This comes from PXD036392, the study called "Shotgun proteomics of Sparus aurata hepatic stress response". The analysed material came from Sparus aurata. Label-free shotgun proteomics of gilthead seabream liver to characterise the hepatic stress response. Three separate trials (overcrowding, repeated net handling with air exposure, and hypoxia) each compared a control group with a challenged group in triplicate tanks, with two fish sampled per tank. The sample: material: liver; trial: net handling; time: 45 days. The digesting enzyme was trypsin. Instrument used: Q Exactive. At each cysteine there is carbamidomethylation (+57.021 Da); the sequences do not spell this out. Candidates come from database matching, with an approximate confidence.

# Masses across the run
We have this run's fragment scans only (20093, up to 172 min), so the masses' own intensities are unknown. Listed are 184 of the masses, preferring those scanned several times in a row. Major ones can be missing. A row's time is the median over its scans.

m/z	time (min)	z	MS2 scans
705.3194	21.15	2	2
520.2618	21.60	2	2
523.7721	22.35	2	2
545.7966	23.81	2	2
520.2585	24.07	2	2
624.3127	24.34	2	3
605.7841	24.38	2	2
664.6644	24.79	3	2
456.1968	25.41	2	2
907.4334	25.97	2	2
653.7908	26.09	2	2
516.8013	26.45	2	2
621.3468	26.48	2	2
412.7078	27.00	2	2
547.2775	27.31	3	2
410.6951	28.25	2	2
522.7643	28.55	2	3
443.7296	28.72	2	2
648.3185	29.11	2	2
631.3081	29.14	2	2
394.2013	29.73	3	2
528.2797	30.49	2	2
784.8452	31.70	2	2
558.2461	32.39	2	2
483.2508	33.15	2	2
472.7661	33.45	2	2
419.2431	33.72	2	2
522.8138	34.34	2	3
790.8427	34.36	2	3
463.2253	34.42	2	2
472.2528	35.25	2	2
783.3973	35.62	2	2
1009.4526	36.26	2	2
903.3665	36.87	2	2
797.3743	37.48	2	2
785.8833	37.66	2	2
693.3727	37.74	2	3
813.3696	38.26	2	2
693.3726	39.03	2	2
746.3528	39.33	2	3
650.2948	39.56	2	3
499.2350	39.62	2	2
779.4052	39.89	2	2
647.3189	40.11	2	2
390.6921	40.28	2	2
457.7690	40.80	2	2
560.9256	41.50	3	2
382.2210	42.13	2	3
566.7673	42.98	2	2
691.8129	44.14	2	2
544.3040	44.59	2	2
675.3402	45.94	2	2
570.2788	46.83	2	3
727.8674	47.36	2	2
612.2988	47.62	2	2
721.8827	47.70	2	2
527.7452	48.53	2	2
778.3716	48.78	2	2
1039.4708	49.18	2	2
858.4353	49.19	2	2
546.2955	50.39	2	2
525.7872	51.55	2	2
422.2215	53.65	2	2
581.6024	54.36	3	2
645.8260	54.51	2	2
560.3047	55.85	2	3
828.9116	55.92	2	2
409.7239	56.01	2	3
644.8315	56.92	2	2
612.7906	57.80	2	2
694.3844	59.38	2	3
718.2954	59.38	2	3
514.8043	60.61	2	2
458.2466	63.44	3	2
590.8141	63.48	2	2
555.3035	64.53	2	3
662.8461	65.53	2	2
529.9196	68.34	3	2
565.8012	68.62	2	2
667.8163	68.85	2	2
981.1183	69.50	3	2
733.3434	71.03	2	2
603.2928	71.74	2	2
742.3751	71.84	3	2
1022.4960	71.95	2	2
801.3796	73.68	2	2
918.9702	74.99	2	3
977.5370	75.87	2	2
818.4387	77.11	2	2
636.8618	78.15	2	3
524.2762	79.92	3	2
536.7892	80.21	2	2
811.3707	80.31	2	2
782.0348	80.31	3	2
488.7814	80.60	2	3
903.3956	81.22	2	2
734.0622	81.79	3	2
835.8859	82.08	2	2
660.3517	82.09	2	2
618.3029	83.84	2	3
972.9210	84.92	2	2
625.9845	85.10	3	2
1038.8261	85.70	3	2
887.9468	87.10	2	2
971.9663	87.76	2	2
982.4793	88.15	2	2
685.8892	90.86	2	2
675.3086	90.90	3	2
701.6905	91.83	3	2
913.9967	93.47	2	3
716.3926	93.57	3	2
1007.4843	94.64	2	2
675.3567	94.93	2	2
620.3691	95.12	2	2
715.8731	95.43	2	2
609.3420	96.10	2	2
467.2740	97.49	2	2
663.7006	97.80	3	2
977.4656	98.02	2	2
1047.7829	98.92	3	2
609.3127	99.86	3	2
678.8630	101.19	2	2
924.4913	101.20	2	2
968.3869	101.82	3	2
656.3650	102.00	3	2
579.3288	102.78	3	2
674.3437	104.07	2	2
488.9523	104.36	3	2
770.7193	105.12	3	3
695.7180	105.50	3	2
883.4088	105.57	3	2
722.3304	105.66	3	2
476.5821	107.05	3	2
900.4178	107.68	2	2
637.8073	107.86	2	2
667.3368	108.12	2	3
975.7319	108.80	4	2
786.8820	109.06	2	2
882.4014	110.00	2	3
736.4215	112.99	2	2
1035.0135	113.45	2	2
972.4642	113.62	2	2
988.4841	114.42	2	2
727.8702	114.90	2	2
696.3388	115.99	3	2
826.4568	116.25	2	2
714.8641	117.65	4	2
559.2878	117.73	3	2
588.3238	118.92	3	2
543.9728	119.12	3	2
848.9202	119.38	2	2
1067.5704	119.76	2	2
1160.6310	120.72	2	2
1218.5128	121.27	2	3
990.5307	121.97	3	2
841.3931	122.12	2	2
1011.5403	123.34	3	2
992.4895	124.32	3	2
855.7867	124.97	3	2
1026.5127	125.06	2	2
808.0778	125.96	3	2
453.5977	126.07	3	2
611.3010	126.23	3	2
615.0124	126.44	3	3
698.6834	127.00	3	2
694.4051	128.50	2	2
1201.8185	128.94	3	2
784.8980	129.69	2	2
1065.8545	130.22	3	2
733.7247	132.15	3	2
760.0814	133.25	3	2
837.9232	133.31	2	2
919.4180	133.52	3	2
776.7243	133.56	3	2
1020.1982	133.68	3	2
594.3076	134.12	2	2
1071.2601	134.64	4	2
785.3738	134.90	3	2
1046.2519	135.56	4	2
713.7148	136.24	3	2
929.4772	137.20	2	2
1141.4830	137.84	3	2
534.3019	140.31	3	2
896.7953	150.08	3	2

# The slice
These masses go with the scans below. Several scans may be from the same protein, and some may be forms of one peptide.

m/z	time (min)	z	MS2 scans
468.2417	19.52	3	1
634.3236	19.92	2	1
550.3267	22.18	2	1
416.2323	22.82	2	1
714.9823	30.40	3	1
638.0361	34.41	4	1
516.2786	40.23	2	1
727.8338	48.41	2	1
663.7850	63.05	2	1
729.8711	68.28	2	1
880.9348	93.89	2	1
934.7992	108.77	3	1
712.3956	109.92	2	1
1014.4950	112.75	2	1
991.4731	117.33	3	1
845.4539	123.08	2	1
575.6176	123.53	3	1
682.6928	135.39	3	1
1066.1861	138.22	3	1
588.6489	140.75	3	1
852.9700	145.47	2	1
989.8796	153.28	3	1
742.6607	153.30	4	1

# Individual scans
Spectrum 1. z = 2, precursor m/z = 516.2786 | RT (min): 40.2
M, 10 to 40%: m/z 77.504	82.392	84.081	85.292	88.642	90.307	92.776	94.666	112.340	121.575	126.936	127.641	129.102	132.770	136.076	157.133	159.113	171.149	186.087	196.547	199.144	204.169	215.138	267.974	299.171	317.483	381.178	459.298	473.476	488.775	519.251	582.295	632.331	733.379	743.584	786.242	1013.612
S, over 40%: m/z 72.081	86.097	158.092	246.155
Peak identities: 246.155 is y2 +AR; 519.251 is y5 +GTD; 632.331 is y6 +L; 733.379 is y7 +T; 186.087 is b2 +NA; 299.171 is b3 +L; 158.092 is a2; 215.138 is internal LT; 86.097 is imm(L/I)
First choice: NALTLGTDAR (very high, 99%)

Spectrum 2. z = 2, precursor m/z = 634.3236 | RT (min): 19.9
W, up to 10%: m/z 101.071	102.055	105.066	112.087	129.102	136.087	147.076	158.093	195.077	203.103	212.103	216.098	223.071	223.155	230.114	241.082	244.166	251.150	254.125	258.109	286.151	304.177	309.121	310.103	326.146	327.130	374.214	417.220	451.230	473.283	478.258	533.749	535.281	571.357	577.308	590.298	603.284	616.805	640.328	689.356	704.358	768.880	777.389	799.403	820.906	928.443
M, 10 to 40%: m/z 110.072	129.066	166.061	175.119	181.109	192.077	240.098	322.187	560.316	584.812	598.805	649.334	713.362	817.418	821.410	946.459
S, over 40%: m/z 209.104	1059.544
Peak identities: 175.119 is y1 +R; 374.214 is y3 +AQ; 473.283 is y4 +V; 560.316 is y5 +S; 689.356 is y6 +E; 817.418 is y7 +Q; 946.459 is y8 +E; 1059.544 is y9 +L; 598.805 is y10(2+) +H; 209.104 is b2 +AH; 322.187 is b3 +L; 451.230 is b4 +E; 158.093 is y1-17; 286.151 is y2-17; 799.403 is y7-18; 928.443 is y8-18; 304.177 is b3-18; 181.109 is a2; 223.155 is internal HL-28; 230.114 is internal EQ-28; 240.098 is internal EQ-18; 251.150 is internal HL; 258.109 is internal EQ; 101.071 is imm(Q); 102.055 is imm(E); 110.072 is imm(H); 112.087 is imm(R-17)
First choice: AHLEQESVAQR (very high, 99%)

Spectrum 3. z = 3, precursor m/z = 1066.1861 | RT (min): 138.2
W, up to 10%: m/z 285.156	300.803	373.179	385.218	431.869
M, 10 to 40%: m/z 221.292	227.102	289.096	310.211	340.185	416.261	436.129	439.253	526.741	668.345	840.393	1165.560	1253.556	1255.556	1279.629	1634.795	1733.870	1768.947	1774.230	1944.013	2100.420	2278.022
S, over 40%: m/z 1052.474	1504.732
Peak identities: nothing assigned
First choice: unidentified

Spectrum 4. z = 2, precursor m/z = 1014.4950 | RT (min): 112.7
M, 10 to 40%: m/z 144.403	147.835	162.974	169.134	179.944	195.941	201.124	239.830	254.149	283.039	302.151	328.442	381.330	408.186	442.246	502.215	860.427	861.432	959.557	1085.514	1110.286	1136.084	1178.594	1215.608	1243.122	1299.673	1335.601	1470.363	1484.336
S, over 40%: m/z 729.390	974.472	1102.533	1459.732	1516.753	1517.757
Peak identities: 729.390 is y6; 860.427 is y7 +M; 974.472 is y8 +N; 1102.533 is y9 +Q; 1215.608 is y10 +L; 1459.732 is y12 +PF; 1516.753 is y13 +G; 1085.514 is y9-17; 254.149 is internal PVG; 302.151 is internal GPF; 1517.757 is y13 iso1
First choice: EDAPVGPFLQNMPSEQIR (high, 90%)

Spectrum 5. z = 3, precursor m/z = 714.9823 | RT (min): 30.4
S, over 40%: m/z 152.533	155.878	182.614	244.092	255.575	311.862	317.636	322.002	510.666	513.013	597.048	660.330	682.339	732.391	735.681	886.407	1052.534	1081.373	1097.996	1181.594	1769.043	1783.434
Peak identities: nothing assigned
First choice: unassigned

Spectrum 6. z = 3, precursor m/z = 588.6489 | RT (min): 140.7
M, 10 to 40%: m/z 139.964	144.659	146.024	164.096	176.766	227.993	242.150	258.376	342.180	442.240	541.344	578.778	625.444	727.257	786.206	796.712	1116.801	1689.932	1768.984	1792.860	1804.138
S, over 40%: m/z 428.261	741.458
Peak identities: 428.261 is y4; 541.344 is y5 +L; 741.458 is y7 +SL; 242.150 is b2 +IQ
First choice: IQYSSAMLESLLPGVR (high, 90%)

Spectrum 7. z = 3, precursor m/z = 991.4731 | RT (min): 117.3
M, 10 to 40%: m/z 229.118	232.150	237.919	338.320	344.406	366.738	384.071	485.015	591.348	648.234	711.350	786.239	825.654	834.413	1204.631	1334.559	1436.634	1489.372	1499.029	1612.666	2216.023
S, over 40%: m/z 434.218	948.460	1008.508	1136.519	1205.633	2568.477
Peak identities: 434.218 is y3 +VCR; 834.413 is y7; 948.460 is y8 +N; 1136.519 is y10 +GM; 1436.634 is y12 +NW; 229.118 is b2 +VE; 1008.508 is b10
First choice: VEISQGGHLSPAFNVNWGMNEATVVCR (high, 90%)

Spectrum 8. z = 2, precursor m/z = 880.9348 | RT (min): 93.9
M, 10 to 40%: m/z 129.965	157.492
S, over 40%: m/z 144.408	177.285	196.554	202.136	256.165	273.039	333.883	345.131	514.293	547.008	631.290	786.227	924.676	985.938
Peak identities: 631.290 is y5; 256.165 is b3 +AAL
First choice: AALADVYPDLTPEEEK (low, 45%)

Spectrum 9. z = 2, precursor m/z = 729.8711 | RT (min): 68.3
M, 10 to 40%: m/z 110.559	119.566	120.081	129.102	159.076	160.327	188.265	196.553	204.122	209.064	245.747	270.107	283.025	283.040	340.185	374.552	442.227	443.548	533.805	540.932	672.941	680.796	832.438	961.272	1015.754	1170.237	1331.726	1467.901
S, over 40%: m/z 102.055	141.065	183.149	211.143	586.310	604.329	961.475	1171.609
Peak identities: 604.329 is y5; 832.438 is y7 +EV; 961.475 is y8 +E; 1171.609 is y10 +PI; 586.310 is y10(2+); 159.076 is b2 +GT; 129.102 is y1-18; 141.065 is b2-18; 270.107 is b3-18; 340.185 is internal EPI; 102.055 is imm(E)
First choice: GTEPIEEVTEQVK (high, 90%)

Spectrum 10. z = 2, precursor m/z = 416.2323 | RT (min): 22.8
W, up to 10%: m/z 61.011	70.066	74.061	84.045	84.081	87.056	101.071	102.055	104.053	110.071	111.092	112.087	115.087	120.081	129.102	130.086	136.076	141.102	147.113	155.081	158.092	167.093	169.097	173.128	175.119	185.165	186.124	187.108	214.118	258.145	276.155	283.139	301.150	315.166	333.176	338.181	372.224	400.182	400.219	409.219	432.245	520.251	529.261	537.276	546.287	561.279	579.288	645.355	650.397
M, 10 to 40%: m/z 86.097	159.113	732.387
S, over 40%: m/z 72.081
Peak identities: 147.113 is y1 +K; 276.155 is y2 +E; 333.176 is y3 +G; 432.245 is y4 +V; 546.287 is y5 +N; 645.355 is y6 +V; 732.387 is y7 +S; 187.108 is b2 +VS; 400.219 is b4 +VN; 129.102 is y1-18; 130.086 is y1-17; 258.145 is y2-18; 315.166 is y3-18; 529.261 is y5-17; 169.097 is b2-18; 159.113 is a2; 372.224 is a4; 186.124 is internal VN-28; 214.118 is internal VN; 283.139 is internal SVN-18; 301.150 is internal SVN; 400.182 is internal NVGE; 72.081 is imm(V); 84.045 is imm(E-18); 84.081 is imm(K-17); 87.056 is imm(N); 102.055 is imm(E)
First choice: VSVNVGEK (very high, 99%)

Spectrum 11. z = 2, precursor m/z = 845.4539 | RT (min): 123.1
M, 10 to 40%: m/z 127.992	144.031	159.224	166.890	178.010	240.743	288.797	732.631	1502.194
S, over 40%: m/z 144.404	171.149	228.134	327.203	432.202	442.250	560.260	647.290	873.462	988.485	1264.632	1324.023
Peak identities: 432.202 is y3 +PCR; 560.260 is y4 +Q; 647.290 is y5 +S; 873.462 is y7 +LL; 988.485 is y8 +D; 1264.632 is y10 +YL; 327.203 is b3 +VVQ; 171.149 is a2; 228.134 is internal VQ
First choice: VVQVYLDLLSQPCR (very high, 98%)

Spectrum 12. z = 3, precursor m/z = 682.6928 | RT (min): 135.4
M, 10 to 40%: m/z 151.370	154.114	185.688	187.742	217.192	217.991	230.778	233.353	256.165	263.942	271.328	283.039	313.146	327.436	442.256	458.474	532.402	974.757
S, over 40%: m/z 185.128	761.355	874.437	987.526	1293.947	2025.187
Peak identities: 761.355 is y7; 874.437 is y8 +I; 987.526 is y9 +L; 185.128 is b2 +IA; 256.165 is b3 +A
First choice: IAALQSFAEQLIGADHYAK (high, 90%)

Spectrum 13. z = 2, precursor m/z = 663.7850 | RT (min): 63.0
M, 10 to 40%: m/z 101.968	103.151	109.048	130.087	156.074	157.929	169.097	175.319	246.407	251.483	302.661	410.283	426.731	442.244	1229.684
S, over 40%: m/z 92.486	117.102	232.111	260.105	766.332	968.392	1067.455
Peak identities: 766.332 is y6; 968.392 is y8 +SD; 1067.455 is y9 +V; 260.105 is b2 +VC; 232.111 is a2
First choice: VCVSDFEDEAR (high, 90%)

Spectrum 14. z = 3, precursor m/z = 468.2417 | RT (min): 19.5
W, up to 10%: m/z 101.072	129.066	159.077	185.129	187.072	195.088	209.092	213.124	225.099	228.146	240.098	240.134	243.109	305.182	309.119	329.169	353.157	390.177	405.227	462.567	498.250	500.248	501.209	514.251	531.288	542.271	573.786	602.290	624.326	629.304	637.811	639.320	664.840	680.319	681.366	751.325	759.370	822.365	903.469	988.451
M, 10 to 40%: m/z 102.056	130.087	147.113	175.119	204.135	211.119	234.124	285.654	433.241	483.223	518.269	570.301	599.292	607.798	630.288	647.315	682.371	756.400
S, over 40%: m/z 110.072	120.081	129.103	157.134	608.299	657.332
Peak identities: 147.113 is y1 +K; 204.135 is y2 +G; 305.182 is y3 +T; 433.241 is y5 +GA; 570.301 is y6 +H; 285.654 is y6(2+); 657.332 is y7 +S; 329.169 is y7(2+); 756.400 is y8 +V; 903.469 is y9 +F; 637.811 is y13(2+); 500.248 is b5; 647.315 is b6 +F; 514.251 is b10(2+); 129.103 is y1-18; 130.087 is y1-17; 639.320 is y7-18; 240.134 is b2-18; 483.223 is b5-17; 629.304 is b6-18; 630.288 is b6-17; 462.567 is precursor-17(3+); 101.072 is internal GA-28; 129.066 is internal GA; 159.077 is internal TG; 187.072 is internal EG; 195.088 is internal HG; 225.099 is internal SH; 243.109 is internal GAN; 353.157 is internal SHGA; 390.177 is internal GANF; 102.056 is imm(E); 110.072 is imm(H); 120.081 is imm(F)
First choice: KEGANFVSHGATGK (very high, 99%)

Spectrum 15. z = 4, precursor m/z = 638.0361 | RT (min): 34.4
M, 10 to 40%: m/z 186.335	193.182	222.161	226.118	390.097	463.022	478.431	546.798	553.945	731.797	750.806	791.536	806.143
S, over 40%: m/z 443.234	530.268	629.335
Peak identities: 443.234 is y4; 530.268 is y5 +S; 629.335 is y6 +V
First choice: FCGNENSADGHHPGTEPIVSPGNR (low, 60%)

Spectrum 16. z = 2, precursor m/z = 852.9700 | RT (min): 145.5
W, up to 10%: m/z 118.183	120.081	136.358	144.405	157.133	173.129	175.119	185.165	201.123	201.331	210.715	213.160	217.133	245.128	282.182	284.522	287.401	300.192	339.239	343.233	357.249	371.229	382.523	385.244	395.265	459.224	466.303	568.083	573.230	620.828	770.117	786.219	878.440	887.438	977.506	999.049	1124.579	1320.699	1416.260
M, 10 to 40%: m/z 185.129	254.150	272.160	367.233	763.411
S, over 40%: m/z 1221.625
Peak identities: 175.119 is y1 +R; 763.411 is y6; 878.440 is y7 +D; 977.506 is y8 +V; 1124.579 is y9 +F; 1221.625 is y10 +P; 1320.699 is y11 +V; 185.129 is b2 +LA; 272.160 is b3 +S; 385.244 is b4 +L; 254.150 is b3-18; 367.233 is b4-18; 466.303 is b5-18; 157.133 is a2; 357.249 is a4; 173.129 is internal SL-28; 185.165 is internal LV-28; 201.123 is internal SL; 213.160 is internal LV; 217.133 is internal PF-28; 245.128 is internal PF; 282.182 is internal SLV-18; 300.192 is internal SLV; 371.229 is internal ASLV; 459.224 is internal PFVD; 120.081 is imm(F)
First choice: LASLVPFVDAFQLER (very high, 99%)

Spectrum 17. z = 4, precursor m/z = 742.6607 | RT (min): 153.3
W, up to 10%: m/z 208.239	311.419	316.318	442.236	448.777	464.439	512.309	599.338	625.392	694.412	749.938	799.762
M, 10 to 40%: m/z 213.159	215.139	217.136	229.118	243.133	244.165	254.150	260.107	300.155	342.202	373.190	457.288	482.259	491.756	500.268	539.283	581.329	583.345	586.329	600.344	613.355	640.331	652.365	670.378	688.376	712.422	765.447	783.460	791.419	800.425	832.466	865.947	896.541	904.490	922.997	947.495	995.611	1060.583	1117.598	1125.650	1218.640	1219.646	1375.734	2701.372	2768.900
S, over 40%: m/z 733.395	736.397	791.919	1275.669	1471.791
Peak identities: 244.165 is y2 +PK; 457.288 is y4 +GR; 586.329 is y5 +E; 733.395 is y6 +F; 832.466 is y7 +V; 947.495 is y8 +D; 1060.583 is y9 +L; 1117.598 is y10 +G; 1218.640 is y11 +T; 1275.669 is y12 +G; 1471.791 is y14 +PV; 736.397 is y14(2+); 800.425 is y15(2+) +Q; 865.947 is y16(2+) +M; 500.268 is b5; 613.355 is b6 +L; 712.422 is b7 +V; 783.460 is b8 +A; 896.541 is b9 +I; 995.611 is b10 +V; 791.419 is y15-18(2+); 791.919 is y15-17(2+); 1375.734 is y26-17(2+); 482.259 is b5-18; 694.412 is b7-18; 765.447 is b8-18; 213.159 is internal LV; 215.139 is internal EI-28; 229.118 is internal DL; 243.133 is internal EI; 254.150 is internal PVG; 260.107 is internal MQ; 300.155 is internal LAD; 342.202 is internal IVE; 373.190 is internal IMQ; 1219.646 is y11 iso1
First choice: ISLADLVAIVEIMQPVGTGLDVFEGRPK (very high, 99%)

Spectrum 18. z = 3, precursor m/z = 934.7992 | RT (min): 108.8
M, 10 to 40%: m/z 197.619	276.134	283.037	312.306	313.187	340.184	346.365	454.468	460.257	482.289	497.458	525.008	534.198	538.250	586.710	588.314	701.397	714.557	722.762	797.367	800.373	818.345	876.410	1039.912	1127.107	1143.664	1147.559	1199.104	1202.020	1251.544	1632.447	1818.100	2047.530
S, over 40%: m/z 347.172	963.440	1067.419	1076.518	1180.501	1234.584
Peak identities: 876.410 is y8; 963.440 is y9 +S; 1076.518 is y10 +I; 1147.559 is y11 +A; 1234.584 is y12 +S; 276.134 is b2 +FQ; 347.172 is b3 +A; 460.257 is b4 +L; 588.314 is b5 +Q; 701.397 is b6 +I; 313.187 is internal QAL; 340.184 is internal IPE; 538.250 is internal PEPVD
First choice: FQALQIPEPVDTQTSAISAQEAESNK (high, 90%)

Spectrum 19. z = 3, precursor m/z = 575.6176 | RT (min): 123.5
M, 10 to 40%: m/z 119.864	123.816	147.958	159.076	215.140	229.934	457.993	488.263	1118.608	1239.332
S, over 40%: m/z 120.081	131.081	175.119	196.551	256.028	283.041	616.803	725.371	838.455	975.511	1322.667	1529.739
Peak identities: 175.119 is y1 +R; 725.371 is y5; 838.455 is y6 +L; 975.511 is y7 +H; 488.263 is y7(2+); 159.076 is b2 +SA; 131.081 is a2; 120.081 is imm(F)
First choice: SALEDSFHLQQFFR (high, 90%)

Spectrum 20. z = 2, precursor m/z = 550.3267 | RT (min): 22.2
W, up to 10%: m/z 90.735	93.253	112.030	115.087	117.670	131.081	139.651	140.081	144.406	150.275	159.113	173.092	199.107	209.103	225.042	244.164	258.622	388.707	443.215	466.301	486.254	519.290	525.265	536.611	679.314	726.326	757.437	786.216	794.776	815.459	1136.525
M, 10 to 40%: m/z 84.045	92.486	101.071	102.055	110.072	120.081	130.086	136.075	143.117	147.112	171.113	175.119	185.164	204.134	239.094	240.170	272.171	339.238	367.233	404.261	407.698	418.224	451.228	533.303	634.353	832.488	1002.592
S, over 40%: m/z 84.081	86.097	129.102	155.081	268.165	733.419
Peak identities: 147.112 is y1 +K; 404.261 is y3 +TR; 533.303 is y4 +E; 634.353 is y5 +T; 733.419 is y6 +V; 832.488 is y7 +V; 1002.592 is y9 +GI; 155.081 is b2 +PG; 268.165 is b3 +I; 367.233 is b4 +V; 466.301 is b5 +V; 129.102 is y1-18; 130.086 is y1-17; 815.459 is y7-17; 240.170 is a3; 339.238 is a4; 143.117 is internal GI-28; 171.113 is internal GI; 84.045 is imm(E-18); 84.081 is imm(K-17); 86.097 is imm(L/I); 102.055 is imm(E)
First choice: PGIVVTETRK (very high, 99%)

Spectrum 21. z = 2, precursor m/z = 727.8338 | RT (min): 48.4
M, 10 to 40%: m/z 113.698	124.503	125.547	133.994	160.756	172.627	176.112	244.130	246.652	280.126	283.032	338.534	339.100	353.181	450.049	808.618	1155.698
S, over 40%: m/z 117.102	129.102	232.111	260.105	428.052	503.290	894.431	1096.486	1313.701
Relative to scan 13, the neutral mass is about 128.10 Da heavier. Recurring here: scan 13's b2. Moved by the same mass: scan 13's y6 to 894.431 (y7 here), y8 to 1096.486 (y9 here).
Peak identities: 503.290 is y4; 894.431 is y7 +FED; 1096.486 is y9 +SD; 260.105 is b2 +VC; 129.102 is y1-18; 232.111 is a2
First choice: VCVSDFEDEARK (high, 90%)

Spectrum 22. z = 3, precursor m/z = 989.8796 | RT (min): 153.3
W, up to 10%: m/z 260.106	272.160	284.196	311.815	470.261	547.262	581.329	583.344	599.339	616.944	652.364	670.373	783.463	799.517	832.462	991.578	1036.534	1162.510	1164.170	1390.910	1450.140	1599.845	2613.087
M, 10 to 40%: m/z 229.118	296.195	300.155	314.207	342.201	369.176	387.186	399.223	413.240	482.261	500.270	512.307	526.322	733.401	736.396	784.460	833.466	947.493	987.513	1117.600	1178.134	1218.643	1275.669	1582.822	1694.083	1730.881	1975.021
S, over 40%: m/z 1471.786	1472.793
The same neutral mass as scan 17, in a different charge state and at about the same time. Shared peaks include scan 17's y6, y7, y8, y10, y11, y12, y14 and y14(2+).
Peak identities: 733.401 is y6; 832.462 is y7 +V; 947.493 is y8 +D; 1117.600 is y10 +GL; 1218.643 is y11 +T; 1275.669 is y12 +G; 1471.786 is y14 +PV; 736.396 is y14(2+); 1599.845 is y15 +Q; 1730.881 is y16 +M; 1036.534 is y19(2+) +VEI; 1178.134 is y22(2+) +VAI; 314.207 is b3 +ISL; 500.270 is b5 +AD; 783.463 is b8 +LVA; 1582.822 is y15-17; 296.195 is b3-18; 482.261 is b5-18; 229.118 is internal DL; 260.106 is internal MQ; 272.160 is internal SLA; 284.196 is internal LVA; 300.155 is internal LAD; 342.201 is internal IVE; 387.186 is internal SLAD; 399.223 is internal ADLV; 413.240 is internal LADL; 1472.793 is y14 iso1
First choice: ISLADLVAIVEIMQPVGTGLDVFEGRPK (very high, 99%)

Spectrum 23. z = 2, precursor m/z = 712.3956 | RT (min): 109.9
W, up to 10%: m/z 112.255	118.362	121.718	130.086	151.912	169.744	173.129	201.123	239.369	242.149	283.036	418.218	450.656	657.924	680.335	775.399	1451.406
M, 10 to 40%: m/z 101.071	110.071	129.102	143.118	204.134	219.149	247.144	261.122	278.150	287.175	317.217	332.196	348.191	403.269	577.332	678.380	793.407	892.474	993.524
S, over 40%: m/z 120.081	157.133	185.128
Peak identities: 204.134 is y2 +GK; 317.217 is y3 +L; 577.332 is y5 +PY; 678.380 is y6 +T; 793.407 is y7 +D; 892.474 is y8 +V; 993.524 is y9 +T; 185.128 is b2 +AI; 332.196 is b3 +F; 129.102 is y1-18; 130.086 is y1-17; 775.399 is y7-18; 157.133 is a2; 173.129 is internal VT-28; 201.123 is internal VT; 219.149 is internal FV-28; 247.144 is internal FV; 261.122 is internal PY; 348.191 is internal FVT; 120.081 is imm(F)
First choice: AIFVTVDTPYLGK (very high, 99%)

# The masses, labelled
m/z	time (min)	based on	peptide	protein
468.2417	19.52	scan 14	KEGANFVSHGATGK	ASS1
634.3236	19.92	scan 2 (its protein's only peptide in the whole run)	AHLEQESVAQR	ALG5 (rests on one peptide)
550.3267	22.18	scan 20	PGIVVTETRK	EEF2
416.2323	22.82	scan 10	VSVNVGEK	HSPE1
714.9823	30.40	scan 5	no label	-
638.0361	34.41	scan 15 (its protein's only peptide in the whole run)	FCGNENSADGHHPGTEPIVSPGNR (uncertain)	Vitamin K-dependent protein C (A0A671WK41), if the peptide is right (rests on one peptide)
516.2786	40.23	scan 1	NALTLGTDAR	TYMP
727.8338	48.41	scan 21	VCVSDFEDEARK	hao1
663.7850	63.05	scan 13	VCVSDFEDEAR	hao1
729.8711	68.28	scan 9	GTEPIEEVTEQVK	FKBP3
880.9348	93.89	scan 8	AALADVYPDLTPEEEK (only a guess)	XRN2, if the peptide is right
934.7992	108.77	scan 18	FQALQIPEPVDTQTSAISAQEAESNK	ATP synthase subunit d, mitochondrial (A0A671TY78)
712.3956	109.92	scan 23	AIFVTVDTPYLGK	hao1
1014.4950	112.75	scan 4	EDAPVGPFLQNMPSEQIR	EIF3A
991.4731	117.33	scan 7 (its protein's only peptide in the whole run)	VEISQGGHLSPAFNVNWGMNEATVVCR	SRCR domain-containing protein (A0A671VSK2) (rests on one peptide)
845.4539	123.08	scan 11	VVQVYLDLLSQPCR	gstt2
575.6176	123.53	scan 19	SALEDSFHLQQFFR	SPTAN1
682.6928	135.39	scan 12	IAALQSFAEQLIGADHYAK	SPTAN1
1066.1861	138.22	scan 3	no label	-
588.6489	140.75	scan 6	IQYSSAMLESLLPGVR	NPEPPS
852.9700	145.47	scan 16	LASLVPFVDAFQLER	EIF3A
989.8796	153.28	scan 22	ISLADLVAIVEIMQPVGTGLDVFEGRPK	gstt1a
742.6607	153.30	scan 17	ISLADLVAIVEIMQPVGTGLDVFEGRPK	gstt1a

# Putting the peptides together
- Scans 4 and 16: 2 peptides of Eukaryotic translation initiation factor 3 subunit A (EIF3A, A0A671XTV4). These scans cover residues 455-469 and 503-520 of its 1231 residues.
- Scans 12 and 19: 2 peptides of Spectrin alpha chain, non-erythrocytic 1 (SPTAN1, A0A671Y1M2). These scans cover residues 567-580 and 1484-1502 of its 2481 residues.
- Scans 13, 21 and 23: 3 peptides of (S)-2-hydroxy-acid oxidase (hao1, A0A671VAE1). These scans cover residues 6-17 and 159-171 of its 373 residues.